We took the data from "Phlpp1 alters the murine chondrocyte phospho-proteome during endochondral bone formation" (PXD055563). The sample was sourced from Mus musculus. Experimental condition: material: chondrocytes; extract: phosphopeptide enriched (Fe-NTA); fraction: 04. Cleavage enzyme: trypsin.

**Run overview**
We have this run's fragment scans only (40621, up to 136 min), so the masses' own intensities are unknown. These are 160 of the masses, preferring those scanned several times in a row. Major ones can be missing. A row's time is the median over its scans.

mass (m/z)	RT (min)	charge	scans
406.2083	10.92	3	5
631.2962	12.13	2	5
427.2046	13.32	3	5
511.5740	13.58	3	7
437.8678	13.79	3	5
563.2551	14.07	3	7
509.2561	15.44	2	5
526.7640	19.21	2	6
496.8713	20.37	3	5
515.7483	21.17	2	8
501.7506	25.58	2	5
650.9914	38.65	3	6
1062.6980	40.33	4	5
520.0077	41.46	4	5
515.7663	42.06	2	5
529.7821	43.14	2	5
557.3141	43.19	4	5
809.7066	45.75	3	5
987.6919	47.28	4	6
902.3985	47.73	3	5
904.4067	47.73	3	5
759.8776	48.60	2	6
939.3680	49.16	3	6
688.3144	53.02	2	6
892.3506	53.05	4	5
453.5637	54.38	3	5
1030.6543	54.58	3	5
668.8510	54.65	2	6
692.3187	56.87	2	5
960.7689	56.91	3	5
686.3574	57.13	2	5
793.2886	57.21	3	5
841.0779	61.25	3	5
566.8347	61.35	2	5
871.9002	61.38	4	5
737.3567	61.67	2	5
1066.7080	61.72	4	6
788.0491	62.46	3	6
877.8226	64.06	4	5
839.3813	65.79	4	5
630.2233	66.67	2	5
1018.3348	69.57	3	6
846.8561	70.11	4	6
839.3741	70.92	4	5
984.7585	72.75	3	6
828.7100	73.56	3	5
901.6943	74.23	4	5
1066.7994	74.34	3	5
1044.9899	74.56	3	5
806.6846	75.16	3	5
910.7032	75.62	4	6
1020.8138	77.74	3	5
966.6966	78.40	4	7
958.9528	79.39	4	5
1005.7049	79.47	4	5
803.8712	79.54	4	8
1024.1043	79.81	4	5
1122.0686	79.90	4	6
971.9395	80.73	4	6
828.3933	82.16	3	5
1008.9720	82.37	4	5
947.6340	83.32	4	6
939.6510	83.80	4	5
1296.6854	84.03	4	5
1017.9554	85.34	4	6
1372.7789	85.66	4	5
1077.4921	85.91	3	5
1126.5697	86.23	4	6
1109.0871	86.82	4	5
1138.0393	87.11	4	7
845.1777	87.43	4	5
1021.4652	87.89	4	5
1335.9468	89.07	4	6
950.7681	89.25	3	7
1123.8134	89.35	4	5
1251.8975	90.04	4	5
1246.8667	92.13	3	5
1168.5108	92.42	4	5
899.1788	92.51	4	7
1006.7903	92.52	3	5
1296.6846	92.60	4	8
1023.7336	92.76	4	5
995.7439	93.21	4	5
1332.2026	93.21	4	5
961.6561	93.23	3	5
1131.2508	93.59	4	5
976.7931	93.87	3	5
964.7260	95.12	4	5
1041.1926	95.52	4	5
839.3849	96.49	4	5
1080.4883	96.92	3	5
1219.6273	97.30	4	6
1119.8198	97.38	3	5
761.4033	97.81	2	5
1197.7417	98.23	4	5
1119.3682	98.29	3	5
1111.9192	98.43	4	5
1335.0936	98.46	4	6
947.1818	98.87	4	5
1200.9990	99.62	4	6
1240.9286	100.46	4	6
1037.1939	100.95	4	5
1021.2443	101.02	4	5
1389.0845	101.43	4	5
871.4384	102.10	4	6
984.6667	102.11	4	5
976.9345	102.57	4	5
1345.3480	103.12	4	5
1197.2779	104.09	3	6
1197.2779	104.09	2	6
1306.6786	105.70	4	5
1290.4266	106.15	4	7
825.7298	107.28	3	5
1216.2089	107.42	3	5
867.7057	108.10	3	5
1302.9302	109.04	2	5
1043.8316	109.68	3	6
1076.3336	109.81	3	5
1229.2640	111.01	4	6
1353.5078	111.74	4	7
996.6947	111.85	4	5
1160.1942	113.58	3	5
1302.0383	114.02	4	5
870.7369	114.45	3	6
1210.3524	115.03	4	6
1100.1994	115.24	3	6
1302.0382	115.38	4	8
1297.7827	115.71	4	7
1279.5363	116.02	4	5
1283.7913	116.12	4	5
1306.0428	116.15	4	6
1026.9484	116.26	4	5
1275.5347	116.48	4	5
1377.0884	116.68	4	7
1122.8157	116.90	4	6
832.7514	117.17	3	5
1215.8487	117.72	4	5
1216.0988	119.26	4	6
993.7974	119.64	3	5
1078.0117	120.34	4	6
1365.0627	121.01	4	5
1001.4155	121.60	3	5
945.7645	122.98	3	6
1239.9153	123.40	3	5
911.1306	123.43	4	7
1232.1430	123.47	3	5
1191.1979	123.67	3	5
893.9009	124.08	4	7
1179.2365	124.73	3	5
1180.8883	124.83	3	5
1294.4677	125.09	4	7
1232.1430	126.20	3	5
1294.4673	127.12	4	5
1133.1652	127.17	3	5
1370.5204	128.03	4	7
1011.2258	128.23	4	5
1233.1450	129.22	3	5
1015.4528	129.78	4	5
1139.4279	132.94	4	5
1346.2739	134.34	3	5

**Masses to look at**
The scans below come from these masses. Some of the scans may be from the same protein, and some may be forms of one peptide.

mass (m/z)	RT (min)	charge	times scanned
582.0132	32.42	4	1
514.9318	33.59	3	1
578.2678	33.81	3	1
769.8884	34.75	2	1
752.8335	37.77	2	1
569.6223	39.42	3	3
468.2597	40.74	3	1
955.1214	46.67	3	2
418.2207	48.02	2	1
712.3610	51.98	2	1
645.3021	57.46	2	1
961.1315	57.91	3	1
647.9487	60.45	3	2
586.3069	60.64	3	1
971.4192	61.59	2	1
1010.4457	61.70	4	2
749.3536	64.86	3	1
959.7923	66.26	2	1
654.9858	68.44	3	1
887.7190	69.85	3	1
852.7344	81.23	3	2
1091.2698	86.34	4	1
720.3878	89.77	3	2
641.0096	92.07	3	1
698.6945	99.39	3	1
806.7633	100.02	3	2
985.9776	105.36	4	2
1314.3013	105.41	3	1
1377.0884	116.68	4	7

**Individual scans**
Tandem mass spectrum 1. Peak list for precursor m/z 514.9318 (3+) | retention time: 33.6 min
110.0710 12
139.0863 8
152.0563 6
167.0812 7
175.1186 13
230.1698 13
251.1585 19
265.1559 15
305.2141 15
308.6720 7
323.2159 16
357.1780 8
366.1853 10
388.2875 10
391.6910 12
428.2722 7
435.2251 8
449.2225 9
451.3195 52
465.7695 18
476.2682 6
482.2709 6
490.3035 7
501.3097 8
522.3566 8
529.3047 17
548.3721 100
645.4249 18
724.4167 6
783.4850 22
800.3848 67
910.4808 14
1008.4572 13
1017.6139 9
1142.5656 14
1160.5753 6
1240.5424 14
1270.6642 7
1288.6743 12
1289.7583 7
Peak assignments:
* 451.3195 = y1 +K(tmtpro)
* 548.3721 = y2 +P
* 645.4249 = y3 +P
* 323.2159 = y3^2+
* 529.3047 = b2 +(tmtpro)-SH
* 265.1559 = b2^2+
* 308.6720 = b3^2+ +S
* 366.1853 = b4^2+ +D
* 357.1780 = b4-H2O^2+
* 800.3848 = b5-H3PO4
* 449.2225 = b6-H3PO4^2+
* 501.3097 = a2
* 482.2709 = precursor-H3PO4^3+
* 110.0710 = immonium H
* 305.2141 = intact tag
Candidate sequences:
* (tmtpro)-SHSDS(ph)PPK(tmtpro) [95%]
From: Serine/threonine-protein kinase Nek1 (Nek1, P51954)

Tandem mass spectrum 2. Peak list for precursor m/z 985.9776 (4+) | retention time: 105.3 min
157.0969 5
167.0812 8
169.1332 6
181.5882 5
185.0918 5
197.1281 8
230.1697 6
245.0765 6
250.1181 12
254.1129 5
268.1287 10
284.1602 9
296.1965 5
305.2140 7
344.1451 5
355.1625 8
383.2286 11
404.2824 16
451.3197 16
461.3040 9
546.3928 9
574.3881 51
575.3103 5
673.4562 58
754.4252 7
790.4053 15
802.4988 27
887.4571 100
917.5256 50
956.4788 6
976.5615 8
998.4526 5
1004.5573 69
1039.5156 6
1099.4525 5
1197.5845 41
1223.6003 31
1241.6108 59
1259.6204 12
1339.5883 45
Peak assignments:
* 790.4053 = y8
* 887.4571 = y9 +P
* 1339.5883 = y13
* 404.2824 = b1 +(tmtpro)-V
* 461.3040 = b2 +G
* 574.3881 = b3 +L
* 673.4562 = b4 +V
* 802.4988 = b5 +E
* 917.5256 = b6 +D
* 1004.5573 = b7 +S
* 956.4788 = y10-H3PO4
* 1241.6108 = y13-H3PO4
* 546.3928 = a3
* 976.5615 = a7
* 157.0969 = int. SP-CO
* 167.0812 = int. SP-H2O
* 169.1332 = int. PV-CO
* 185.0918 = int. SP
* 197.1281 = int. PV
* 245.0765 = int. ED
* 284.1602 = int. SPV
* 296.1965 = int. PVV
* 344.1451 = int. VED
* 383.2286 = int. SPVV
* 305.2140 = intact tag
Candidate sequences:
* (tmtpro)-VGLVEDSPSTAGDGDDSPVVSLTVPSTS(ph)PPSSSGLSR [85%]
From: Phosphofurin acidic cluster sorting protein 1 (Pacs1, Q8K212)

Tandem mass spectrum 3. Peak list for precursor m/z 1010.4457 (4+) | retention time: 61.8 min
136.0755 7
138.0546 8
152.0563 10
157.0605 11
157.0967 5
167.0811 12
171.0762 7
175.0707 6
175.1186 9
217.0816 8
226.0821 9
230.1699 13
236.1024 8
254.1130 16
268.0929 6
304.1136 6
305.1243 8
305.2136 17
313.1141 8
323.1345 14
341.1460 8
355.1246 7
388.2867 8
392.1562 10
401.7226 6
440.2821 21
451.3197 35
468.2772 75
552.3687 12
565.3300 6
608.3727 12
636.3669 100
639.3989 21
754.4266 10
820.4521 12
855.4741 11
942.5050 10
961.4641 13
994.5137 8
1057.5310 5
Peak assignments:
* 451.3197 = y1 +K(tmtpro)
* 552.3687 = y2 +T
* 639.3989 = y3 +S
* 754.4266 = y4 +D
* 855.4741 = y5 +T
* 942.5050 = y6 +S
* 1057.5310 = y7 +N(deam)
* 468.2772 = b1 +(tmtpro)-Y
* 565.3300 = b2 +P
* 636.3669 = b3 +A
* 820.4521 = b5 +PS
* 994.5137 = b7 +SS
* 440.2821 = a1
* 608.3727 = a3
* 157.0605 = int. SS-H2O
* 175.0707 = int. SS
* 217.0816 = int. SE
* 304.1136 = int. SES
* 136.0755 = immonium Y
* 305.2136 = intact tag
Candidate sequences:
* (tmtpro)-YPAPSSSS(ph)SSSSSSSSSSPSSVNYSESN(deam)STDSTK(tmtpro) [75%]
* (tmtpro)-YPAPSSSS(ph)SSSSSSSSSSPSSVN(deam)YSESNSTDSTK(tmtpro) [5%]
From: Ran-binding protein 10 (Ranbp10, Q6VN19), if the peptide is right

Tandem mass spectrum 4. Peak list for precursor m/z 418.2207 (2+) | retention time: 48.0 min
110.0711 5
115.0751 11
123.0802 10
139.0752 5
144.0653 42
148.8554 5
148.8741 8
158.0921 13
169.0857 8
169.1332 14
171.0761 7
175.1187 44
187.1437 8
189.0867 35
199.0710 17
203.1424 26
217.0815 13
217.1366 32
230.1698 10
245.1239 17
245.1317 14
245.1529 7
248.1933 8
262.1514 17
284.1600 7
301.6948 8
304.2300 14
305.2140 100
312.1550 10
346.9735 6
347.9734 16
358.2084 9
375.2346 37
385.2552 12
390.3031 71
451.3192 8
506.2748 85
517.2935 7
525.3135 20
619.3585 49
Peak assignments:
* 175.1187 = y1 +R
* 262.1514 = y2 +S
* 375.2346 = y3 +L
* 144.0653 = b1 +(ac)-T
* 158.0921 = y1-NH3
* 245.1239 = y2-NH3
* 358.2084 = y3-NH3
Candidate sequences:
* (ac)-TVMSLSR [45%]
* (ac)-TVSMLSR [10%]
Two adjacent residues could be the other way round.
From: Zinc finger and BTB domain-containing protein 38 (Zbtb38, Q3LR78), if the peptide is right

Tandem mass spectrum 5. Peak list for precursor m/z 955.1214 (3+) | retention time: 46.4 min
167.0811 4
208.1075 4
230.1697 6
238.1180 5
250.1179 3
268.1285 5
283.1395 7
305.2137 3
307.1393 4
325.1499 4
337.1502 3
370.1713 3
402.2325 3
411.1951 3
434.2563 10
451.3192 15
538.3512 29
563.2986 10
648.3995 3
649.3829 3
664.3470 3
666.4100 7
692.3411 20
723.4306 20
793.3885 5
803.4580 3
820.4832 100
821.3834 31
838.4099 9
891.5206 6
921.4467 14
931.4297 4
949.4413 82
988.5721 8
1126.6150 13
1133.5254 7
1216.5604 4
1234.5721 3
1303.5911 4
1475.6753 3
Peak assignments:
* 451.3192 = y1 +K(tmtpro)
* 538.3512 = y2 +S
* 666.4100 = y3 +Q
* 723.4306 = y4 +G
* 820.4832 = y5 +P
* 891.5206 = y6 +A
* 988.5721 = y7 +P
* 434.2563 = b1 +(tmtpro)-E
* 563.2986 = b2 +E
* 692.3411 = b3 +E
* 821.3834 = b4 +E
* 949.4413 = b5 +Q
* 1133.5254 = b7 +PS
* 1234.5721 = b8 +T
* 648.3995 = y3-H2O
* 649.3829 = y3-NH3
* 803.4580 = y5-NH3
* 402.2325 = y5-NH3^2+
* 931.4297 = b5-H2O
* 1216.5604 = b8-H2O
* 1303.5911 = b9-H2O
* 1475.6753 = b11-H2O
* 664.3470 = a3
* 793.3885 = a4
* 921.4467 = a5
* 283.1395 = int. PGQ
* 370.1713 = int. PGQS
* 305.2137 = intact tag
Candidate sequences:
* (tmtpro)-EEEEQPSTSATQSS(ph)PAPGQSK(tmtpro) [55%]
* (tmtpro)-EEEEQPSTSATQS(ph)SPAPGQSK(tmtpro) [15%]
* (tmtpro)-EEEEQPSTS(ph)ATQSSPAPGQSK(tmtpro) [15%]
* (tmtpro)-EEEEQPSTSAT(ph)QSSPAPGQSK(tmtpro) [10%]
Same sequence; the site is what is uncertain.
From: Histone acetyltransferase p300 (Ep300, B2RWS6)

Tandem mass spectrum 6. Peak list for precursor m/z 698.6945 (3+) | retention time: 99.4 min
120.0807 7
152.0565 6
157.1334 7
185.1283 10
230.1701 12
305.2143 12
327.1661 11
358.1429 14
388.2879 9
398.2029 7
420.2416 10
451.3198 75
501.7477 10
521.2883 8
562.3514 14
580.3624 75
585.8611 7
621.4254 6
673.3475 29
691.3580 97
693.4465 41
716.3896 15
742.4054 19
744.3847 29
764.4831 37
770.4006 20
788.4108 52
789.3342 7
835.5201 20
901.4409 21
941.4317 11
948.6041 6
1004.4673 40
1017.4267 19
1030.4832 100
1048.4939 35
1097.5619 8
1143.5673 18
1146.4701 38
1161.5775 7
Peak assignments:
* 451.3198 = y1 +K(tmtpro)
* 580.3624 = y2 +E
* 693.4465 = y3 +L
* 764.4831 = y4 +A
* 835.5201 = y5 +A
* 948.6041 = y6 +L
* 420.2416 = b1 +(tmtpro)-D
* 521.2883 = b2 +T
* 789.3342 = b4 +TS(ph)
* 1017.4267 = b6 +PM
* 1146.4701 = b7 +E
* 562.3514 = y2-H2O
* 691.3580 = b4-H3PO4
* 788.4108 = b5-H3PO4
* 1048.4939 = b7-H3PO4
* 1161.5775 = b8-H3PO4
* 157.1334 = int. LA-CO
* 185.1283 = int. LA
* 358.1429 = int. PME
* 305.2143 = intact tag
Candidate sequences:
* (tmtpro)-DTTS(ph)PMELAALEK(tmtpro) [75%]
* (tmtpro)-DTT(ph)SPMELAALEK(tmtpro) [25%]
Same sequence; the site is what is uncertain.
From: Phosphofurin acidic cluster sorting protein 1 (Pacs1, Q8K212)

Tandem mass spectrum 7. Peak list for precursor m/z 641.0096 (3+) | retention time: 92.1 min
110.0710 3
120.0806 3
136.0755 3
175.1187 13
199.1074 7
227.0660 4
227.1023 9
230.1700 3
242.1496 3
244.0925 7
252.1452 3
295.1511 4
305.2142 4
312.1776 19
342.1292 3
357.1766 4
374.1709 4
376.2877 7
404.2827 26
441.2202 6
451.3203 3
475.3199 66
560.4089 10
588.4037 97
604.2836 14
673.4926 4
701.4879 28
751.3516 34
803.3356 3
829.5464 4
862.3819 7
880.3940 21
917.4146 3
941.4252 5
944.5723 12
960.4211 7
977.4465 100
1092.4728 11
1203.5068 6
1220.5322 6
Peak assignments:
* 175.1187 = y1 +R
* 312.1776 = y2 +H
* 441.2202 = y3 +E
* 604.2836 = y4 +Y
* 751.3516 = y5 +F
* 880.3940 = y6 +E
* 977.4465 = y7 +P
* 1092.4728 = y8 +D
* 1220.5322 = y9 +Q
* 404.2827 = b1 +(tmtpro)-V
* 475.3199 = b2 +A
* 588.4037 = b3 +L
* 701.4879 = b4 +L
* 829.5464 = b5 +Q
* 944.5723 = b6 +D
* 295.1511 = y2-NH3
* 862.3819 = y6-H2O
* 960.4211 = y7-NH3
* 1203.5068 = y9-NH3
* 376.2877 = a1
* 560.4089 = a3
* 673.4926 = a4
* 199.1074 = int. PE-CO
* 227.1023 = int. PE
* 242.1496 = int. LQ
* 244.0925 = int. QD
* 342.1292 = int. DPE
* 357.1766 = int. LQD
* 374.1709 = int. PEF
* 803.3356 = int. PEFYEH
* 110.0710 = immonium H
* 120.0806 = immonium F
* 136.0755 = immonium Y
* 305.2142 = intact tag
Candidate sequences:
* (tmtpro)-VALLQDPEFYEHR [99%]
From: Bifunctional 3'-phosphoadenosine 5'-phosphosulfate synthase 2 (Papss2, O88428)

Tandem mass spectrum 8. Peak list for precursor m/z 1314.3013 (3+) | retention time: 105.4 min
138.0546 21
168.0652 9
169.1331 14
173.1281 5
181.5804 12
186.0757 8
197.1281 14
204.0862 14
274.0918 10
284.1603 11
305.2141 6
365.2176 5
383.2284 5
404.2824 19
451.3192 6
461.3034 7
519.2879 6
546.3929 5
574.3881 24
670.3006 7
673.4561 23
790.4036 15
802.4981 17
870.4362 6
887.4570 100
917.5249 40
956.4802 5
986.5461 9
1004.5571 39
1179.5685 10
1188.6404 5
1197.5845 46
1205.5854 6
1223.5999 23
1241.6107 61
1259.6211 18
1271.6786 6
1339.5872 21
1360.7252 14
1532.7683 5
The same neutral mass as scan 2, in a different charge state and at about the same time. Recurring here: that scan's b3, b4, b5, b6, b7, y8, y9 and y13.
Peak assignments:
* 519.2879 = y5
* 790.4036 = y8 +PSS
* 887.4570 = y9 +P
* 1339.5872 = y13
* 670.3006 = y13^2+
* 404.2824 = b1 +(tmtpro)-V
* 461.3034 = b2 +G
* 574.3881 = b3 +L
* 673.4561 = b4 +V
* 802.4981 = b5 +E
* 917.5249 = b6 +D
* 1004.5571 = b7 +S
* 1188.6404 = b9 +PS
* 1360.7252 = b11 +TA
* 1532.7683 = b13 +GD
* 870.4362 = y9-NH3
* 956.4802 = y10-H3PO4
* 1241.6107 = y13-H3PO4
* 986.5461 = b7-H2O
* 1271.6786 = b10-H2O
* 546.3929 = a3
* 169.1331 = int. PV-CO
* 197.1281 = int. PV
* 284.1603 = int. SPV
* 383.2284 = int. SPVV
* 305.2141 = intact tag
Candidate sequences:
* (tmtpro)-VGLVEDSPSTAGDGDDSPVVSLTVPSTS(ph)PPSSSGLSR [85%]
From: Phosphofurin acidic cluster sorting protein 1 (Pacs1, Q8K212)

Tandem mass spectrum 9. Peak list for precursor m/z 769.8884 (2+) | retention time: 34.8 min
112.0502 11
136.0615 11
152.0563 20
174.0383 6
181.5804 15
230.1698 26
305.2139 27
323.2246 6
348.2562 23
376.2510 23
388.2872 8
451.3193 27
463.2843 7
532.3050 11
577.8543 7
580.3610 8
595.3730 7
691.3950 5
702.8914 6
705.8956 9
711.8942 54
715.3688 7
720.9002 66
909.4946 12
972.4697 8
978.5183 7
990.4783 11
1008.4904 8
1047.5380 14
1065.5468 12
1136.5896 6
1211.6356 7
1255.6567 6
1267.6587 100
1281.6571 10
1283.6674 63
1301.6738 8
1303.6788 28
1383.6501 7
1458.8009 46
Peak assignments:
* 451.3193 = y1 +K(tmtpro)
* 580.3610 = y2 +E
* 909.4946 = y6
* 376.2510 = b1 +(tmtpro)-A
* 463.2843 = b2 +S
* 691.3950 = y3-NH3
* 978.5183 = y7-H3PO4
* 1065.5468 = y8-H3PO4
* 532.3050 = b3-H3PO4
* 990.4783 = b8-H3PO4
* 348.2562 = a1
* 720.9002 = precursor-H3PO4^2+
* 305.2139 = intact tag
Candidate sequences:
* (tmtpro)-ASS(ph)GGSQEK(tmtpro) [98%]
From: Lysine-specific demethylase 9 (Rsbn1, Q80T69)

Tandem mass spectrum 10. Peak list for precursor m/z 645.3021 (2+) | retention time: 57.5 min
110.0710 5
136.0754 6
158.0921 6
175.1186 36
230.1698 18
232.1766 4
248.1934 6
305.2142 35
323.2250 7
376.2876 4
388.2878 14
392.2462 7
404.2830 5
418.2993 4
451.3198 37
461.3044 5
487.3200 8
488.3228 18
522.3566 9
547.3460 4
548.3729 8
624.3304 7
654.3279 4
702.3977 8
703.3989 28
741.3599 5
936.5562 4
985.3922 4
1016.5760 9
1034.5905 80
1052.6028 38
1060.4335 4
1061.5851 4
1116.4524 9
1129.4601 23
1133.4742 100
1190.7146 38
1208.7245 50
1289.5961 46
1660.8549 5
Peak assignments:
* 175.1186 = y1 +R
* 392.2462 = b1 +(tmtpro)-S
* 654.3279 = b3 +MM
* 741.3599 = b4 +S
* 158.0921 = y1-NH3
* 1289.5961 = precursor
* 305.2142 = intact tag
Candidate sequences:
* (tmtpro)-SMMSMGADR [90%]
From: Protein SON (Son, Q9QX47)

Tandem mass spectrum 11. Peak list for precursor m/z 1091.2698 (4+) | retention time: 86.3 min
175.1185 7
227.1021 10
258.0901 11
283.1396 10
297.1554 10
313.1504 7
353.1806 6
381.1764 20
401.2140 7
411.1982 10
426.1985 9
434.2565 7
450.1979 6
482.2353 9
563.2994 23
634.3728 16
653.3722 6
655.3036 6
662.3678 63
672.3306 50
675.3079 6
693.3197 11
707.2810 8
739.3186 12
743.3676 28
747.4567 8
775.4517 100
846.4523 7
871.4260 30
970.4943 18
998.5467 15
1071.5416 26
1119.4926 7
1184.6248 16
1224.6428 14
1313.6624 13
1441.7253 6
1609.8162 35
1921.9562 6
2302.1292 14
Peak assignments:
* 175.1185 = y1 +R
* 401.2140 = y3 +PE
* 672.3306 = y6 +PSS
* 743.3676 = y7 +A
* 871.4260 = y8 +Q
* 970.4943 = y9 +V
* 1071.5416 = y10 +T
* 1184.6248 = y11 +L
* 1313.6624 = y12 +E
* 1441.7253 = y13 +Q
* 1609.8162 = y15 +PA
* 1921.9562 = y18 +PSQ
* 2302.1292 = y22
* 434.2565 = b1 +(tmtpro)-E
* 563.2994 = b2 +E
* 662.3678 = b3 +V
* 775.4517 = b4 +I
* 655.3036 = y6-NH3
* 998.5467 = b7-H3PO4
* 1224.6428 = b9-H3PO4
* 634.3728 = a3
* 747.4567 = a4
* 227.1021 = int. PE
* 258.0901 = int. PC(cam)
* 283.1396 = int. PGQ
* 297.1554 = int. QAP
* 313.1504 = int. PSQ
* 381.1764 = int. PGPE
* 411.1982 = int. PGQQ
* 426.1985 = int. PAQE
* 482.2353 = int. PGQQA
Candidate sequences:
* (tmtpro)-EEVIPGS(ph)PEPC(cam)PGQQAPGPEPSQPAQELTVQAPSSPER [99%]
From: Coiled-coil domain-containing protein 86 (Ccdc86, Q9JJ89)

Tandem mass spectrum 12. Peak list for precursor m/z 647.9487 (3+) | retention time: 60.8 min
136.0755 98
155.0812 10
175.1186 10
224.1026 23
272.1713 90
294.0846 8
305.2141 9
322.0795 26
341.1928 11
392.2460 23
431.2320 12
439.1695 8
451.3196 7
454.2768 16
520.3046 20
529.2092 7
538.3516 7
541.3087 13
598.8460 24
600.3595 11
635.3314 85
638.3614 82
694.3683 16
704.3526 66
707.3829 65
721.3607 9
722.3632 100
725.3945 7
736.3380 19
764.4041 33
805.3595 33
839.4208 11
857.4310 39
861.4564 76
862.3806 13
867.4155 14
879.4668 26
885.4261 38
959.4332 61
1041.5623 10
Peak assignments:
* 175.1186 = y1 +R
* 272.1713 = y2 +P
* 439.1695 = y3 +S(ph)
* 736.3380 = y6 +PSL
* 529.2092 = y9^2+ +PGS(ph)
* 392.2460 = b1 +(tmtpro)-S
* 520.3046 = b2 +Q
* 635.3314 = b3 +D
* 722.3632 = b4 +S
* 885.4261 = b5 +Y
* 341.1928 = y3-H3PO4
* 454.2768 = y4-H3PO4
* 541.3087 = y5-H3PO4
* 638.3614 = y6-H3PO4
* 805.3595 = y7-H3PO4
* 862.3806 = y8-H3PO4
* 959.4332 = y9-H3PO4
* 704.3526 = b4-H2O
* 867.4155 = b5-H2O
* 694.3683 = a4
* 857.4310 = a5
* 155.0812 = int. PG
* 322.0795 = int. PGS(ph)
* 136.0755 = immonium Y
* 305.2141 = intact tag
Candidate sequences:
* (tmtpro)-SQDSYPGS(ph)PSLS(ph)PR [99%]
From: Ran-binding protein 10 (Ranbp10, Q6VN19)

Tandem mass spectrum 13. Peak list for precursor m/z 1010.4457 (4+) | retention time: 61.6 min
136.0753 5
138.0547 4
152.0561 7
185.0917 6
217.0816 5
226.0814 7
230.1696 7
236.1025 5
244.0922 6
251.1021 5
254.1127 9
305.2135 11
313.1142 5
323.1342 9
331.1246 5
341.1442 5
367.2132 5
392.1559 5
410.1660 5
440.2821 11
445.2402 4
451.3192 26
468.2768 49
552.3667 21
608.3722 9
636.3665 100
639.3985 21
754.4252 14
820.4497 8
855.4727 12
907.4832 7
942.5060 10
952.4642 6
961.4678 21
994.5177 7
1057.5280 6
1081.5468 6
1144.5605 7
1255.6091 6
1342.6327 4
Peak assignments:
* 451.3192 = y1 +K(tmtpro)
* 552.3667 = y2 +T
* 639.3985 = y3 +S
* 754.4252 = y4 +D
* 855.4727 = y5 +T
* 942.5060 = y6 +S
* 1057.5280 = y7 +N(deam)
* 1144.5605 = y8 +S
* 468.2768 = b1 +(tmtpro)-Y
* 636.3665 = b3 +PA
* 820.4497 = b5 +PS
* 907.4832 = b6 +S
* 994.5177 = b7 +S
* 1081.5468 = b8 +S
* 1255.6091 = b10 +SS
* 1342.6327 = b11 +S
* 440.2821 = a1
* 608.3722 = a3
* 185.0917 = int. PS
* 217.0816 = int. SE
* 251.1021 = int. YS
* 136.0753 = immonium Y
* 305.2135 = intact tag
Candidate sequences:
* (tmtpro)-YPAPSSSSSSSS(ph)SSSSSSPSSVNYSESN(deam)STDSTK(tmtpro) [90%]
From: Ran-binding protein 10 (Ranbp10, Q6VN19)

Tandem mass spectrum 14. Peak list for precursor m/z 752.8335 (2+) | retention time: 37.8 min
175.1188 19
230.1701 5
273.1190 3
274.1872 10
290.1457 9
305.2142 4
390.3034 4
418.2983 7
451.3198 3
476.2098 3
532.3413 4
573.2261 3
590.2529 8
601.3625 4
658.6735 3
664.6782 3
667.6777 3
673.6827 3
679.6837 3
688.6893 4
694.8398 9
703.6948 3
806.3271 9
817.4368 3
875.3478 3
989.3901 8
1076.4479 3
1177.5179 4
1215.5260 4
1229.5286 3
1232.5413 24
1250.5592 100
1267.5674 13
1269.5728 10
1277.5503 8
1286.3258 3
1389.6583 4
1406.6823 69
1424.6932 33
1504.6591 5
Peak assignments:
* 175.1188 = y1 +R
* 290.1457 = y2 +D
* 476.2098 = y4 +GE
* 590.2529 = y5 +N
* 806.3271 = y7 +SE
* 418.2983 = b1 +(tmtpro)-L
* 532.3413 = b2 +N
* 1215.5260 = b8
* 273.1190 = y2-NH3
* 573.2261 = y5-NH3
* 875.3478 = y8-H3PO4
* 989.3901 = y9-H3PO4
* 601.3625 = b3-H3PO4
* 817.4368 = b5-H3PO4
* 390.3034 = a1
* 1504.6591 = precursor
* 305.2142 = intact tag
Candidate sequences:
* (tmtpro)-LNS(ph)SENGEDR [98%]
From: Arginine/serine-rich coiled-coil protein 2 (Rsrc2, S4R2L4)

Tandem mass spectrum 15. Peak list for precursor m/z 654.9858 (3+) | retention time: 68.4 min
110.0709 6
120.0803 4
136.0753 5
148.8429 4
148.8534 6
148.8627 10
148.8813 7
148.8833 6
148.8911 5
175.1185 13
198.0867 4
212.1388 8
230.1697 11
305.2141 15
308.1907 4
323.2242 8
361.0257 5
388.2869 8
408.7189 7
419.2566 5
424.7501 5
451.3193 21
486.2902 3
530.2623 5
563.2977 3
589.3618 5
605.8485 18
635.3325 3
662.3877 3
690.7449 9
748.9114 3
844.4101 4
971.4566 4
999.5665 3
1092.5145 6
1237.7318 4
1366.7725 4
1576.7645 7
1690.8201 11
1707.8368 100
Peak assignments:
* 175.1185 = y1 +R
* 408.7189 = y6^2+
* 530.2623 = y9^2+ +AGD
* 419.2566 = b1 +(tmtpro)-N
* 589.3618 = b3 +LG
* 971.4566 = y8-NH3
* 1576.7645 = b12-H3PO4
* 120.0803 = immonium F
* 305.2141 = intact tag
Candidate sequences:
* (tmtpro)-NLGFS(ph)AGDREENIR selected as M+1 [90%]
From: Bifunctional 3'-phosphoadenosine 5'-phosphosulfate synthase 2 (Papss2, O88428)

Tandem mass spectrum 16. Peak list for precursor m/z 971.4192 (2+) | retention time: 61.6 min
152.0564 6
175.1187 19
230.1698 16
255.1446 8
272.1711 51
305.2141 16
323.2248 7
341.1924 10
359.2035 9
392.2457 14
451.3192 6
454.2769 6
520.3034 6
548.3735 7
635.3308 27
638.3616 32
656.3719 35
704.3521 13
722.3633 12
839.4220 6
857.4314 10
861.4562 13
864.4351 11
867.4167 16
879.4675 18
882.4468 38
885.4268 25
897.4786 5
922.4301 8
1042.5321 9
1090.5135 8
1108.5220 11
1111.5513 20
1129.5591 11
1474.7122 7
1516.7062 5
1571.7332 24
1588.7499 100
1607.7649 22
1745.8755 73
Same neutral mass as scan 12, in a different charge state. Shared peaks include that scan's b1, b2, b3, b4, b5, y1 and y2.
Peak assignments:
* 175.1187 = y1 +R
* 272.1711 = y2 +P
* 392.2457 = b1 +(tmtpro)-S
* 520.3034 = b2 +Q
* 635.3308 = b3 +D
* 722.3633 = b4 +S
* 885.4268 = b5 +Y
* 255.1446 = y2-NH3
* 341.1924 = y3-H3PO4
* 454.2769 = y4-H3PO4
* 638.3616 = y6-H3PO4
* 704.3521 = b4-H2O
* 867.4167 = b5-H2O
* 1108.5220 = b8-H3PO4
* 857.4314 = a5
* 922.4301 = precursor-H3PO4^2+
* 305.2141 = intact tag
Candidate sequences:
* (tmtpro)-SQDSYPGS(ph)PSLS(ph)PR [70%]
* (tmtpro)-SQDS(ph)YPGSPSLS(ph)PR [20%]
Same sequence; the site is what is uncertain.
From: Ran-binding protein 10 (Ranbp10, Q6VN19)

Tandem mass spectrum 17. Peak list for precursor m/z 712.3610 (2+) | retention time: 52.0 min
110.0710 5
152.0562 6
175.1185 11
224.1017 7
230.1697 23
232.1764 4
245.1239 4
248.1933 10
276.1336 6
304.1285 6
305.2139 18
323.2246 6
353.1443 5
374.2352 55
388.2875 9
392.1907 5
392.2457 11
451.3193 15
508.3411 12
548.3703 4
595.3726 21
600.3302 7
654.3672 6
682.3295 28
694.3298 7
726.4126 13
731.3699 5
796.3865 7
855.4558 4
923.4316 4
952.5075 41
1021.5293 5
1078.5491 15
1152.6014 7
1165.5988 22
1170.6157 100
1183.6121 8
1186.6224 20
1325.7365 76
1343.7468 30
Peak assignments:
* 451.3193 = y1 +K(tmtpro)
* 508.3411 = y2 +G
* 595.3726 = y3 +S
* 726.4126 = y4 +M
* 855.4558 = y5 +E
* 952.5075 = y6 +P
* 600.3302 = b3-H3PO4
* 731.3699 = b4-H3PO4
* 305.2139 = intact tag
Candidate sequences:
* (tmtpro)-S(ph)PEMSGK(tmtpro) [99%]
From: CRK SH3-binding GNRP (Rapgef1, Q3UHC1)

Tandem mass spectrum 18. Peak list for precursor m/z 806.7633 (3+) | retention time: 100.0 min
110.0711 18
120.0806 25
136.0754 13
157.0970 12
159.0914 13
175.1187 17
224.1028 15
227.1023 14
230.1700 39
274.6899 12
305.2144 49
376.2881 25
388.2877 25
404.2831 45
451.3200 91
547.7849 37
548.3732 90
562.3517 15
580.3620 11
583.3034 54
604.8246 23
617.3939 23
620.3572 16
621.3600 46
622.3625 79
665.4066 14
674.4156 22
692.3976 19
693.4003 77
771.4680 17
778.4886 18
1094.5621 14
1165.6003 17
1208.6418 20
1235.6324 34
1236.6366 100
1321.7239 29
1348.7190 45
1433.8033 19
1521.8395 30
Peak assignments:
* 451.3200 = y1 +K(tmtpro)
* 548.3732 = y2 +P
* 274.6899 = y2^2+
* 1094.5621 = b6
* 547.7849 = b6^2+
* 1165.6003 = b7 +A
* 583.3034 = b7^2+
* 1236.6366 = b8 +A
* 617.3939 = y3-H3PO4
* 674.4156 = y4-H3PO4
* 771.4680 = y5-H3PO4
* 1208.6418 = a8
* 120.0806 = immonium F
* 305.2144 = intact tag
Candidate sequences:
* (tmtpro)-RPMEFEAALLSPGS(ph)PK(tmtpro) [95%]
From: Akirin-1 (Akirin1, Q99LF1)

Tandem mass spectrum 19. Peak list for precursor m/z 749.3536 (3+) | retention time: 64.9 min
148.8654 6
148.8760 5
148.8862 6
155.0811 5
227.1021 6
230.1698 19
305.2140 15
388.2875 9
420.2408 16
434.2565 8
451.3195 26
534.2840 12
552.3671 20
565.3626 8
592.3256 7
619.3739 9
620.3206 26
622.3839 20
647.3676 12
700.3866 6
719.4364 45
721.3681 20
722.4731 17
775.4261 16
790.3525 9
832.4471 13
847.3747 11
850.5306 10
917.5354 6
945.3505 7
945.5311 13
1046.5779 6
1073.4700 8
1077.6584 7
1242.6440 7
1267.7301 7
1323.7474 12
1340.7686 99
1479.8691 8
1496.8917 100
Peak assignments:
* 451.3195 = y1 +K(tmtpro)
* 565.3626 = y3 +GG
* 622.3839 = y4 +G
* 719.4364 = y5 +P
* 945.3505 = b6
* 790.3525 = b5-H3PO4
* 847.3747 = b6-H3PO4
* 1073.4700 = b8-H3PO4
* 305.2140 = intact tag
Candidate sequences:
* (tmtpro)-S(ph)GDEDGPELDGAPGGGK(tmtpro) [90%]
From: Protein RCC2 (Rcc2, Q8BK67)

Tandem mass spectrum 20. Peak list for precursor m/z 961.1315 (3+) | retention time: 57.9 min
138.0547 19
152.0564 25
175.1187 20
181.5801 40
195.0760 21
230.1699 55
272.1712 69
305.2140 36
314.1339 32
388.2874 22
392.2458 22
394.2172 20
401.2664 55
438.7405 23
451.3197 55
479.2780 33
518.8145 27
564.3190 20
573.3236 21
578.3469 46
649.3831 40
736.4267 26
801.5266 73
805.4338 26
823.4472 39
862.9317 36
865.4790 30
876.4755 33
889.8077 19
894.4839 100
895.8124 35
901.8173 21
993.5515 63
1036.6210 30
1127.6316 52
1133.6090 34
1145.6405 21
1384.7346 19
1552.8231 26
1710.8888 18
Peak assignments:
* 175.1187 = y1 +R
* 272.1712 = y2 +P
* 801.5266 = y4 +PK(tmtpro)
* 401.2664 = y4^2+
* 392.2458 = b1 +(tmtpro)-S
* 479.2780 = b2 +S
* 578.3469 = b3 +V
* 649.3831 = b4 +A
* 823.4472 = b6 +SS
* 894.4839 = b7 +A
* 993.5515 = b8 +V
* 1127.6316 = y7-H3PO4
* 564.3190 = y7-H3PO4^2+
* 1384.7346 = y9-H3PO4
* 1552.8231 = y11-H3PO4
* 805.4338 = b6-H2O
* 876.4755 = b7-H2O
* 1133.6090 = b10-H3PO4
* 305.2140 = intact tag
Candidate sequences:
* (tmtpro)-SSVASSAVAS(ph)PAEQPC(cam)S(ph)PK(tmtpro)PR [99%]
From: PAX-interacting protein 1 (Paxip1, Q6NZQ4)

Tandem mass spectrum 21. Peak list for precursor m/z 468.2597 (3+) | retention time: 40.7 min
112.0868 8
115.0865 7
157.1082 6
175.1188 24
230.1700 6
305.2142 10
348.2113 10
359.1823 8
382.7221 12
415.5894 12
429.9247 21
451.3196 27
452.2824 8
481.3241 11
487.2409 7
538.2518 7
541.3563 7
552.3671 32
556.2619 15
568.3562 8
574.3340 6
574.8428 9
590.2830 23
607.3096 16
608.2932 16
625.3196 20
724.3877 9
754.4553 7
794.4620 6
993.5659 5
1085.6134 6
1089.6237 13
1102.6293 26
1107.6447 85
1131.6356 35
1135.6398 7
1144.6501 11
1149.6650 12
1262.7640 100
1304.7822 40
Peak assignments:
* 175.1188 = y1 +R
* 541.3563 = y4 +PIR
* 452.2824 = b1 +(tmtpro)-F
* 348.2113 = b3^2+ +SR
* 157.1082 = y1-H2O
* 382.7221 = b4-H3PO4^2+
* 112.0868 = immonium R-NH3
* 305.2142 = intact tag
Candidate sequences:
* (tmtpro)-FSRS(ph)PIRR [85%]
From: Protein SON (Son, Q9QX47)

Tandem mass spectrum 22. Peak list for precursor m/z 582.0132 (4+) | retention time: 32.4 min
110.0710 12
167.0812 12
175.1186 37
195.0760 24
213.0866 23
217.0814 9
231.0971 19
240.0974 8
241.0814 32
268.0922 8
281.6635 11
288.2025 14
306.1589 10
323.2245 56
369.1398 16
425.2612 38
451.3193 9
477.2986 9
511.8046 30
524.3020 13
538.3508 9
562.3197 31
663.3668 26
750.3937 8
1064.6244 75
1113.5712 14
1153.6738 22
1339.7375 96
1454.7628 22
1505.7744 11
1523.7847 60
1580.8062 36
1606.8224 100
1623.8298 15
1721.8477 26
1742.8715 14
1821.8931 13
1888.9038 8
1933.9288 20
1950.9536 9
Peak assignments:
* 175.1186 = y1 +R
* 288.2025 = y2 +I
* 425.2612 = y3 +H
* 562.3197 = y4 +H
* 281.6635 = y4^2+
* 663.3668 = y5 +T
* 110.0710 = immonium H
Candidate sequences:
* (tmtpro)-EEQTDTS(ph)DGESVTHHIR [30%]
* (tmtpro)-EEQTDTSDGES(ph)VTHHIR [25%]
* (tmtpro)-EEQT(ph)DTSDGESVTHHIR [15%]
* (tmtpro)-EEQTDT(ph)SDGESVTHHIR [15%]
Same sequence; the site is what is uncertain.
From: Guanine nucleotide-binding protein-like 1 (Gnl1, P36916)

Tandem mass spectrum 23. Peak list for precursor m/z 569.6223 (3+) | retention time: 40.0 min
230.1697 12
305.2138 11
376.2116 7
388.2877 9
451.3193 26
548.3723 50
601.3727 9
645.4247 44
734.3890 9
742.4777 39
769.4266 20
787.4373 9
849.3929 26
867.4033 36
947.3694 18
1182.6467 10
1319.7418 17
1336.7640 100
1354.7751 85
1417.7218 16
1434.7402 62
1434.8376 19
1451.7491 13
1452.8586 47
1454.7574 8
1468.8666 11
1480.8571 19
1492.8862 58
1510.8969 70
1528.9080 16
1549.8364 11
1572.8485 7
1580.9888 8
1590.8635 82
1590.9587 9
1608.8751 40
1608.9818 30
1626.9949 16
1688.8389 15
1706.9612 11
Peak assignments: -
Candidate sequences: unassigned

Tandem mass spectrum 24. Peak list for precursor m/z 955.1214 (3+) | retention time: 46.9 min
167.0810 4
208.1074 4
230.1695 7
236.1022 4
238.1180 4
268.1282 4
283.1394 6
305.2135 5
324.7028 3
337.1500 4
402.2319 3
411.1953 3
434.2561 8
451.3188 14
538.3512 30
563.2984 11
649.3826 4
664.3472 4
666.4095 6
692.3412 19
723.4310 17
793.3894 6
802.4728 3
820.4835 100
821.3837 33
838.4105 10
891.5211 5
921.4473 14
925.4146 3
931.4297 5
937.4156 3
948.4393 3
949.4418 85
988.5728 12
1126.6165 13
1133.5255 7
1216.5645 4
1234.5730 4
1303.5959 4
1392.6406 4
Peak assignments:
* 451.3188 = y1 +K(tmtpro)
* 538.3512 = y2 +S
* 666.4095 = y3 +Q
* 723.4310 = y4 +G
* 820.4835 = y5 +P
* 891.5211 = y6 +A
* 988.5728 = y7 +P
* 434.2561 = b1 +(tmtpro)-E
* 563.2984 = b2 +E
* 692.3412 = b3 +E
* 821.3837 = b4 +E
* 949.4418 = b5 +Q
* 1133.5255 = b7 +PS
* 1234.5730 = b8 +T
* 1392.6406 = b10 +SA
* 649.3826 = y3-NH3
* 324.7028 = y3-H2O^2+
* 802.4728 = y5-H2O
* 402.2319 = y5-NH3^2+
* 931.4297 = b5-H2O
* 1216.5645 = b8-H2O
* 1303.5959 = b9-H2O
* 664.3472 = a3
* 793.3894 = a4
* 921.4473 = a5
* 283.1394 = int. PGQ
* 305.2135 = intact tag
Candidate sequences:
* (tmtpro)-EEEEQPSTSATQSS(ph)PAPGQSK(tmtpro) [70%]
* (tmtpro)-EEEEQPSTSATQS(ph)SPAPGQSK(tmtpro) [15%]
* (tmtpro)-EEEEQPSTSAT(ph)QSSPAPGQSK(tmtpro) [10%]
Same sequence; the site is what is uncertain.
From: Histone acetyltransferase p300 (Ep300, B2RWS6)

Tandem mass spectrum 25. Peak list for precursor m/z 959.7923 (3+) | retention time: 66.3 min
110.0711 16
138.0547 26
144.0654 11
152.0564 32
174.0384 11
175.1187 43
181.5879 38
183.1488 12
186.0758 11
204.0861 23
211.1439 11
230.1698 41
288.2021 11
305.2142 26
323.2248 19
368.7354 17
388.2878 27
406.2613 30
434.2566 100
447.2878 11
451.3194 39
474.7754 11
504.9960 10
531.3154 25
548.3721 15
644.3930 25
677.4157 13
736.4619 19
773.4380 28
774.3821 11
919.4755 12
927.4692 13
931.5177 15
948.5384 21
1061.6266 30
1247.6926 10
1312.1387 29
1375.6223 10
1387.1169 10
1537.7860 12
Peak assignments:
* 175.1187 = y1 +R
* 736.4619 = y3 +K(tmtpro)E
* 368.7354 = y3^2+
* 948.5384 = y5 +PD
* 474.7754 = y5^2+
* 1061.6266 = y6 +L
* 1247.6926 = y8 +AD
* 434.2566 = b1 +(tmtpro)-E
* 644.3930 = b3 +PL
* 773.4380 = b4 +E
* 931.5177 = y5-NH3
* 406.2613 = a1
* 183.1488 = int. PL-CO
* 211.1439 = int. PL
* 305.2142 = intact tag
Candidate sequences:
* (tmtpro)-EPLENS(ph)ASESSDADLPDK(tmtpro)ER [50%]
* (tmtpro)-EPLENSAS(ph)ESSDADLPDK(tmtpro)ER [15%]
* (tmtpro)-EPLENSASES(ph)SDADLPDK(tmtpro)ER [15%]
* (tmtpro)-EPLENSASESS(ph)DADLPDK(tmtpro)ER [10%]
Same sequence; the site is what is uncertain.
From: Pituitary homeobox 1 (Pitx1, P70314)

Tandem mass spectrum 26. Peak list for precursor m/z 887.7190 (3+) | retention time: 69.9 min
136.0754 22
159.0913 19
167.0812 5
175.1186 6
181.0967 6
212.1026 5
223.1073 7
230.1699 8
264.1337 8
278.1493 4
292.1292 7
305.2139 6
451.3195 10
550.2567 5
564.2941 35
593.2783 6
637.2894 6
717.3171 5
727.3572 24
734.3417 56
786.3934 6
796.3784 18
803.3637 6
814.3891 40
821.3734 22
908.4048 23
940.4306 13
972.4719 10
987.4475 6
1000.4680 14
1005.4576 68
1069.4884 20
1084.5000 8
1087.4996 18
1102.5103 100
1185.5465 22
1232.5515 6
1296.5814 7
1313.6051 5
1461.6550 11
Peak assignments:
* 175.1186 = y1 +R
* 550.2567 = y5
* 637.2894 = y6 +S
* 734.3417 = y7 +P
* 821.3734 = y8 +S
* 908.4048 = y9 +S
* 1005.4576 = y10 +P
* 1102.5103 = y11 +P
* 564.2941 = b3 +(tmtpro)-GSD
* 727.3572 = b4 +Y
* 814.3891 = b5 +S
* 1000.4680 = b6 +W
* 1087.4996 = b7 +S
* 717.3171 = y7-NH3
* 803.3637 = y8-H2O
* 987.4475 = y10-H2O
* 1084.5000 = y11-H2O
* 1185.5465 = y12-H3PO4
* 593.2783 = y12-H3PO4^2+
* 1313.6051 = y13-H3PO4
* 796.3784 = b5-H2O
* 1069.4884 = b7-H2O
* 1232.5515 = b8-H2O
* 1461.6550 = b10-H3PO4
* 786.3934 = a5
* 972.4719 = a6
* 264.1337 = int. YQ-CO
* 292.1292 = int. YQ
* 136.0754 = immonium Y
* 159.0913 = immonium W
* 305.2139 = intact tag
Candidate sequences:
* (tmtpro)-GSDYSWSYQT(ph)PPSSPSSSNSR [99%]
From: Protein MTSS 2 (Mtss2, Q6P9S0)

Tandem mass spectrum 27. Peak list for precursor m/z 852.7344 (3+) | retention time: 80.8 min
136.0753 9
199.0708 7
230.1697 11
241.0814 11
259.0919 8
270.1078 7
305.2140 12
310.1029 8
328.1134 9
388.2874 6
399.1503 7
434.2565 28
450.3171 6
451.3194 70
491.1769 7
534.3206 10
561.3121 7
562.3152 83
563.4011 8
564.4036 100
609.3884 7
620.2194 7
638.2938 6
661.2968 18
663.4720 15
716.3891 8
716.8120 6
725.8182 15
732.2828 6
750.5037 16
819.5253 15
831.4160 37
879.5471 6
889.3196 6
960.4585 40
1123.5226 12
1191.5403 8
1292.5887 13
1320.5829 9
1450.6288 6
Peak assignments:
* 451.3194 = y1 +K(tmtpro)
* 564.4036 = y2 +L
* 663.4720 = y3 +V
* 750.5037 = y4 +S
* 879.5471 = y5 +E
* 434.2565 = b1 +(tmtpro)-E
* 562.3152 = b2 +Q
* 716.3891 = b4 +PG
* 831.4160 = b5 +D
* 960.4585 = b6 +E
* 1123.5226 = b7 +Y
* 1450.6288 = b10-H3PO4
* 534.3206 = a2
* 241.0814 = int. EE-H2O
* 259.0919 = int. EE
* 270.1078 = int. PGD
* 399.1503 = int. PGDE
* 136.0753 = immonium Y
* 305.2140 = intact tag
Candidate sequences:
* (tmtpro)-EQPGDEYS(ph)EEEESVLK(tmtpro) [99%]
From: Serine/threonine-protein kinase Nek1 (Nek1, P51954)

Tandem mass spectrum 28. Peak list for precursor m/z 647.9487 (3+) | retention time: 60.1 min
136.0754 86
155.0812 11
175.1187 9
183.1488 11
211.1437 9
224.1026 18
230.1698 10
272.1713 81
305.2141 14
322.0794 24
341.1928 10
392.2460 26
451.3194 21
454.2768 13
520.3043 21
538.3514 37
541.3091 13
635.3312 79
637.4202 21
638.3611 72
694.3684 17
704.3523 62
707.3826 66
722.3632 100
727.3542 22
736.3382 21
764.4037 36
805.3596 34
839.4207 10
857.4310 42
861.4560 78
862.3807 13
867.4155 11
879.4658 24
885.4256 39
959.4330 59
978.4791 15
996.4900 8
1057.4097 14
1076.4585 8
Same precursor as scan 12. Shared peaks include scan 12's b1, b2, b3, b4, b5, y1, y2 and y6.
Peak assignments:
* 175.1187 = y1 +R
* 272.1713 = y2 +P
* 736.3382 = y6
* 1057.4097 = y9 +PGS(ph)
* 392.2460 = b1 +(tmtpro)-S
* 520.3043 = b2 +Q
* 635.3312 = b3 +D
* 722.3632 = b4 +S
* 885.4256 = b5 +Y
* 341.1928 = y3-H3PO4
* 454.2768 = y4-H3PO4
* 541.3091 = y5-H3PO4
* 638.3611 = y6-H3PO4
* 805.3596 = y7-H3PO4
* 862.3807 = y8-H3PO4
* 959.4330 = y9-H3PO4
* 704.3523 = b4-H2O
* 867.4155 = b5-H2O
* 694.3684 = a4
* 857.4310 = a5
* 155.0812 = int. PG
* 322.0794 = int. PGS(ph)
* 136.0754 = immonium Y
* 305.2141 = intact tag
Candidate sequences:
* (tmtpro)-SQDSYPGS(ph)PSLS(ph)PR [99%]
From: Ran-binding protein 10 (Ranbp10, Q6VN19)

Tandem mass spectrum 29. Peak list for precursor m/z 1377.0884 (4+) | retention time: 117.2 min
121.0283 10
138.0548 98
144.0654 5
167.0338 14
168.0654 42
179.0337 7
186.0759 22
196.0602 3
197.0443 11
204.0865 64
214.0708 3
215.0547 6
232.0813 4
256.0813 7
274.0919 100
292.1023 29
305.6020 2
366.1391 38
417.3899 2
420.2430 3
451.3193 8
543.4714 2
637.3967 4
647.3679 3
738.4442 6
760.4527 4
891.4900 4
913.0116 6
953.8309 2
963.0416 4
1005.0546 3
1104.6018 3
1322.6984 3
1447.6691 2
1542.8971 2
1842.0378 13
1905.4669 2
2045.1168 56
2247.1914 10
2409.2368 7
Peak assignments:
* 451.3193 = y1 +K(tmtpro)
* 637.3967 = y2 +W
* 738.4442 = y3 +T
* 420.2430 = b1 +(tmtpro)-D
* 647.3679 = b3 +LN
* 760.4527 = b4 +L
* 891.4900 = b5 +M
* 1104.6018 = b7 +NV
* 138.0548 = HexNAc fragment
* 144.0654 = HexNAc fragment
* 168.0654 = HexNAc-2H2O
* 186.0759 = HexNAc-H2O
* 204.0865 = HexNAc
* 274.0919 = NeuAc-H2O
* 292.1023 = NeuAc
* 366.1391 = HexHexNAc
* 1842.0378 = Y0
* 2045.1168 = Y1
Candidate sequences:
* (tmtpro)-DLNLMNVTWK(tmtpro) plus an N-glycan near 3663 Da; its composition is open [90%]
From: Embigin (Emb, P21995)

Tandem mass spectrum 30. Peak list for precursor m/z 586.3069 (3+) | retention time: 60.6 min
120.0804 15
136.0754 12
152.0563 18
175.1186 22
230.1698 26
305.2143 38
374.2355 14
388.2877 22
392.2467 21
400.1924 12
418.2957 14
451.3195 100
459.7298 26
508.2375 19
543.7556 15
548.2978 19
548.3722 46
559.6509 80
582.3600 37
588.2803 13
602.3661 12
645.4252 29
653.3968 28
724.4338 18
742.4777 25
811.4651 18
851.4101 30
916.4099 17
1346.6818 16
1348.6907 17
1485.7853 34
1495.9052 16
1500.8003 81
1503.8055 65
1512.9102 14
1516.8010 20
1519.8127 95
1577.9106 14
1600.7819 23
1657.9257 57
Peak assignments:
* 451.3195 = y1 +K(tmtpro)
* 582.3600 = y2 +M
* 653.3968 = y3 +A
* 724.4338 = y4 +A
* 811.4651 = y5 +S
* 400.1924 = b4^2+
* 588.2803 = b8^2+
* 508.2375 = b6-H2O^2+
* 543.7556 = b7-H2O^2+
* 120.0804 = immonium F
* 305.2143 = intact tag
Candidate sequences:
* (tmtpro)-RS(ph)GNFSAAMK(tmtpro) [98%]
From: Protein SON (Son, Q9QX47)

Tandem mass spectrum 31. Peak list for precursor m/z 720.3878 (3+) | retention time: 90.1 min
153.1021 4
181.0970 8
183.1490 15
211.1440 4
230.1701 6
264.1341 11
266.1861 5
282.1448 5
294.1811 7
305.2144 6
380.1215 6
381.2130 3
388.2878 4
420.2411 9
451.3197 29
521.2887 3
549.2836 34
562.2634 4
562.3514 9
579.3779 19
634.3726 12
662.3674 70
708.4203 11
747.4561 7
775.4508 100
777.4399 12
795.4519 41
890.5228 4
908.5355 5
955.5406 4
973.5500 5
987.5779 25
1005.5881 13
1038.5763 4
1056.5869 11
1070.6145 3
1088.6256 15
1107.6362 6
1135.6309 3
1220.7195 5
Peak assignments:
* 451.3197 = y1 +K(tmtpro)
* 579.3779 = y2 +Q
* 708.4203 = y3 +E
* 795.4519 = y4 +S
* 908.5355 = y5 +I
* 1005.5881 = y6 +P
* 420.2411 = b1 +(tmtpro)-D
* 549.2836 = b2 +E
* 662.3674 = b3 +I
* 775.4508 = b4 +L
* 973.5500 = b6 +PT
* 562.3514 = y2-NH3
* 777.4399 = y4-H2O
* 890.5228 = y5-H2O
* 987.5779 = y6-H2O
* 1088.6256 = y7-H3PO4
* 955.5406 = b6-H2O
* 1056.5869 = b7-H3PO4
* 521.2887 = a2
* 634.3726 = a3
* 747.4561 = a4
* 183.1490 = int. LP-CO
* 211.1440 = int. LP
* 380.1215 = int. PTT(ph)
* 305.2144 = intact tag
Candidate sequences:
* (tmtpro)-DEILPTT(ph)PISEQK(tmtpro) [98%]
From: Small ribosomal subunit protein uS3 (Rps3, P62908)

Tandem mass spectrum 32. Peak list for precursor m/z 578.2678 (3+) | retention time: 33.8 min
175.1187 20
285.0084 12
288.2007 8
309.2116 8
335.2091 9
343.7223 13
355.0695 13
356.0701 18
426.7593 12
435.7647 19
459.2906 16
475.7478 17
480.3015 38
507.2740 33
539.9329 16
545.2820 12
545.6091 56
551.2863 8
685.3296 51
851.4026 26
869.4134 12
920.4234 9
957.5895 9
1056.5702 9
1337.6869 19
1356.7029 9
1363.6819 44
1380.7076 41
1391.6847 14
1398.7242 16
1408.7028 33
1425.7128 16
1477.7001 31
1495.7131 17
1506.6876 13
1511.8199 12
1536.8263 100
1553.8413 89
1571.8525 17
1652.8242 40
Peak assignments: -
Candidate sequences: unknown

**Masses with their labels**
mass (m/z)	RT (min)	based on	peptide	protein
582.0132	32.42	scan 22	(tmtpro)-EEQTDTS(ph)DGESVTHHIR (site uncertain)	Gnl1
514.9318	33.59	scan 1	(tmtpro)-SHSDS(ph)PPK(tmtpro)	Nek1
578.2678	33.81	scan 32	no label	-
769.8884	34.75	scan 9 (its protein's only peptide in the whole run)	(tmtpro)-ASS(ph)GGSQEK(tmtpro)	Rsbn1 (rests on one peptide)
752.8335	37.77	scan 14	(tmtpro)-LNS(ph)SENGEDR	Rsrc2
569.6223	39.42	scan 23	no label	-
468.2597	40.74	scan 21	(tmtpro)-FSRS(ph)PIRR	Son
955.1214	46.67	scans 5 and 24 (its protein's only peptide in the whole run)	(tmtpro)-EEEEQPSTSATQSS(ph)PAPGQSK(tmtpro) (site uncertain)	Ep300 (rests on one peptide)
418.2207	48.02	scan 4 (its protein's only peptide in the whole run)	(ac)-TVMSLSR (only a guess)	Zbtb38, if the peptide is right (rests on one peptide)
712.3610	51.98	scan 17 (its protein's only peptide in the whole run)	(tmtpro)-S(ph)PEMSGK(tmtpro)	Rapgef1 (rests on one peptide)
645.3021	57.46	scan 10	(tmtpro)-SMMSMGADR	Son
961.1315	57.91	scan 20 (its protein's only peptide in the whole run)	(tmtpro)-SSVASSAVAS(ph)PAEQPC(cam)S(ph)PK(tmtpro)PR	Paxip1 (rests on one peptide)
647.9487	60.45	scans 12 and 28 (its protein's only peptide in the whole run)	(tmtpro)-SQDSYPGS(ph)PSLS(ph)PR	Ranbp10 (rests on one peptide)
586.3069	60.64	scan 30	(tmtpro)-RS(ph)GNFSAAMK(tmtpro)	Son
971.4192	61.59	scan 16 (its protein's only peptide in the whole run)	(tmtpro)-SQDSYPGS(ph)PSLS(ph)PR (site uncertain)	Ranbp10 (rests on one peptide)
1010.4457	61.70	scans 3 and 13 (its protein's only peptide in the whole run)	(tmtpro)-YPAPSSSSSSSS(ph)SSSSSSPSSVNYSESN(deam)STDSTK(tmtpro)	Ranbp10 (rests on one peptide)
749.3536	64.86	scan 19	(tmtpro)-S(ph)GDEDGPELDGAPGGGK(tmtpro)	Rcc2
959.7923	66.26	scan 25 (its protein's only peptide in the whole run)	(tmtpro)-EPLENS(ph)ASESSDADLPDK(tmtpro)ER (site uncertain)	Pitx1 (rests on one peptide)
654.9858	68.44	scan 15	(tmtpro)-NLGFS(ph)AGDREENIR selected as M+1	Papss2
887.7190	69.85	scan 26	(tmtpro)-GSDYSWSYQT(ph)PPSSPSSSNSR	Mtss2
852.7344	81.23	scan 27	(tmtpro)-EQPGDEYS(ph)EEEESVLK(tmtpro)	Nek1
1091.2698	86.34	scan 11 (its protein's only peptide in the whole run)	(tmtpro)-EEVIPGS(ph)PEPC(cam)PGQQAPGPEPSQPAQELTVQAPSSPER	Ccdc86 (rests on one peptide)
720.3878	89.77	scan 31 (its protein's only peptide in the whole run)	(tmtpro)-DEILPTT(ph)PISEQK(tmtpro)	Rps3 (rests on one peptide)
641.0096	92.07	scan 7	(tmtpro)-VALLQDPEFYEHR	Papss2
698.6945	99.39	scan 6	(tmtpro)-DTTS(ph)PMELAALEK(tmtpro) (site uncertain)	Pacs1
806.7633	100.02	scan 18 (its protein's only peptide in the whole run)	(tmtpro)-RPMEFEAALLSPGS(ph)PK(tmtpro)	Akirin1 (rests on one peptide)
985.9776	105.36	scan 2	(tmtpro)-VGLVEDSPSTAGDGDDSPVVSLTVPSTS(ph)PPSSSGLSR	Pacs1
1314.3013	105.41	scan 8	(tmtpro)-VGLVEDSPSTAGDGDDSPVVSLTVPSTS(ph)PPSSSGLSR	Pacs1
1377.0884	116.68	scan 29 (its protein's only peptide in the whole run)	(tmtpro)-DLNLMNVTWK(tmtpro) plus an N-glycan near 3663 Da; its composition is open	Emb (rests on one peptide)

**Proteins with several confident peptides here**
- Scans 1 and 27: 2 peptides of Serine/threonine-protein kinase Nek1 (Nek1, P51954). These scans cover residues 962-969 and 1064-1079 of its 1203 residues.
- Scans 2, 6 and 8: 2 peptides of Phosphofurin acidic cluster sorting protein 1 (Pacs1, Q8K212). These scans cover residues 425-437 and 752-788 of its 961 residues.
- Scans 7 and 15: 2 peptides of Bifunctional 3'-phosphoadenosine 5'-phosphosulfate synthase 2 (Papss2, O88428). These scans cover residues 89-102 and 331-343 of its 621 residues.
- Scans 10, 21 and 30: 3 peptides of Protein SON (Son, Q9QX47). These scans cover residues 1077-1085, 2046-2053 and 2374-2383 of its 2444 residues.
- Scans 12, 13, 16 and 28: 2 peptides of Ran-binding protein 10 (Ranbp10, Q6VN19). These scans cover residues 358-371 and 405-438 of its 620 residues. Scan 3 may belong here too.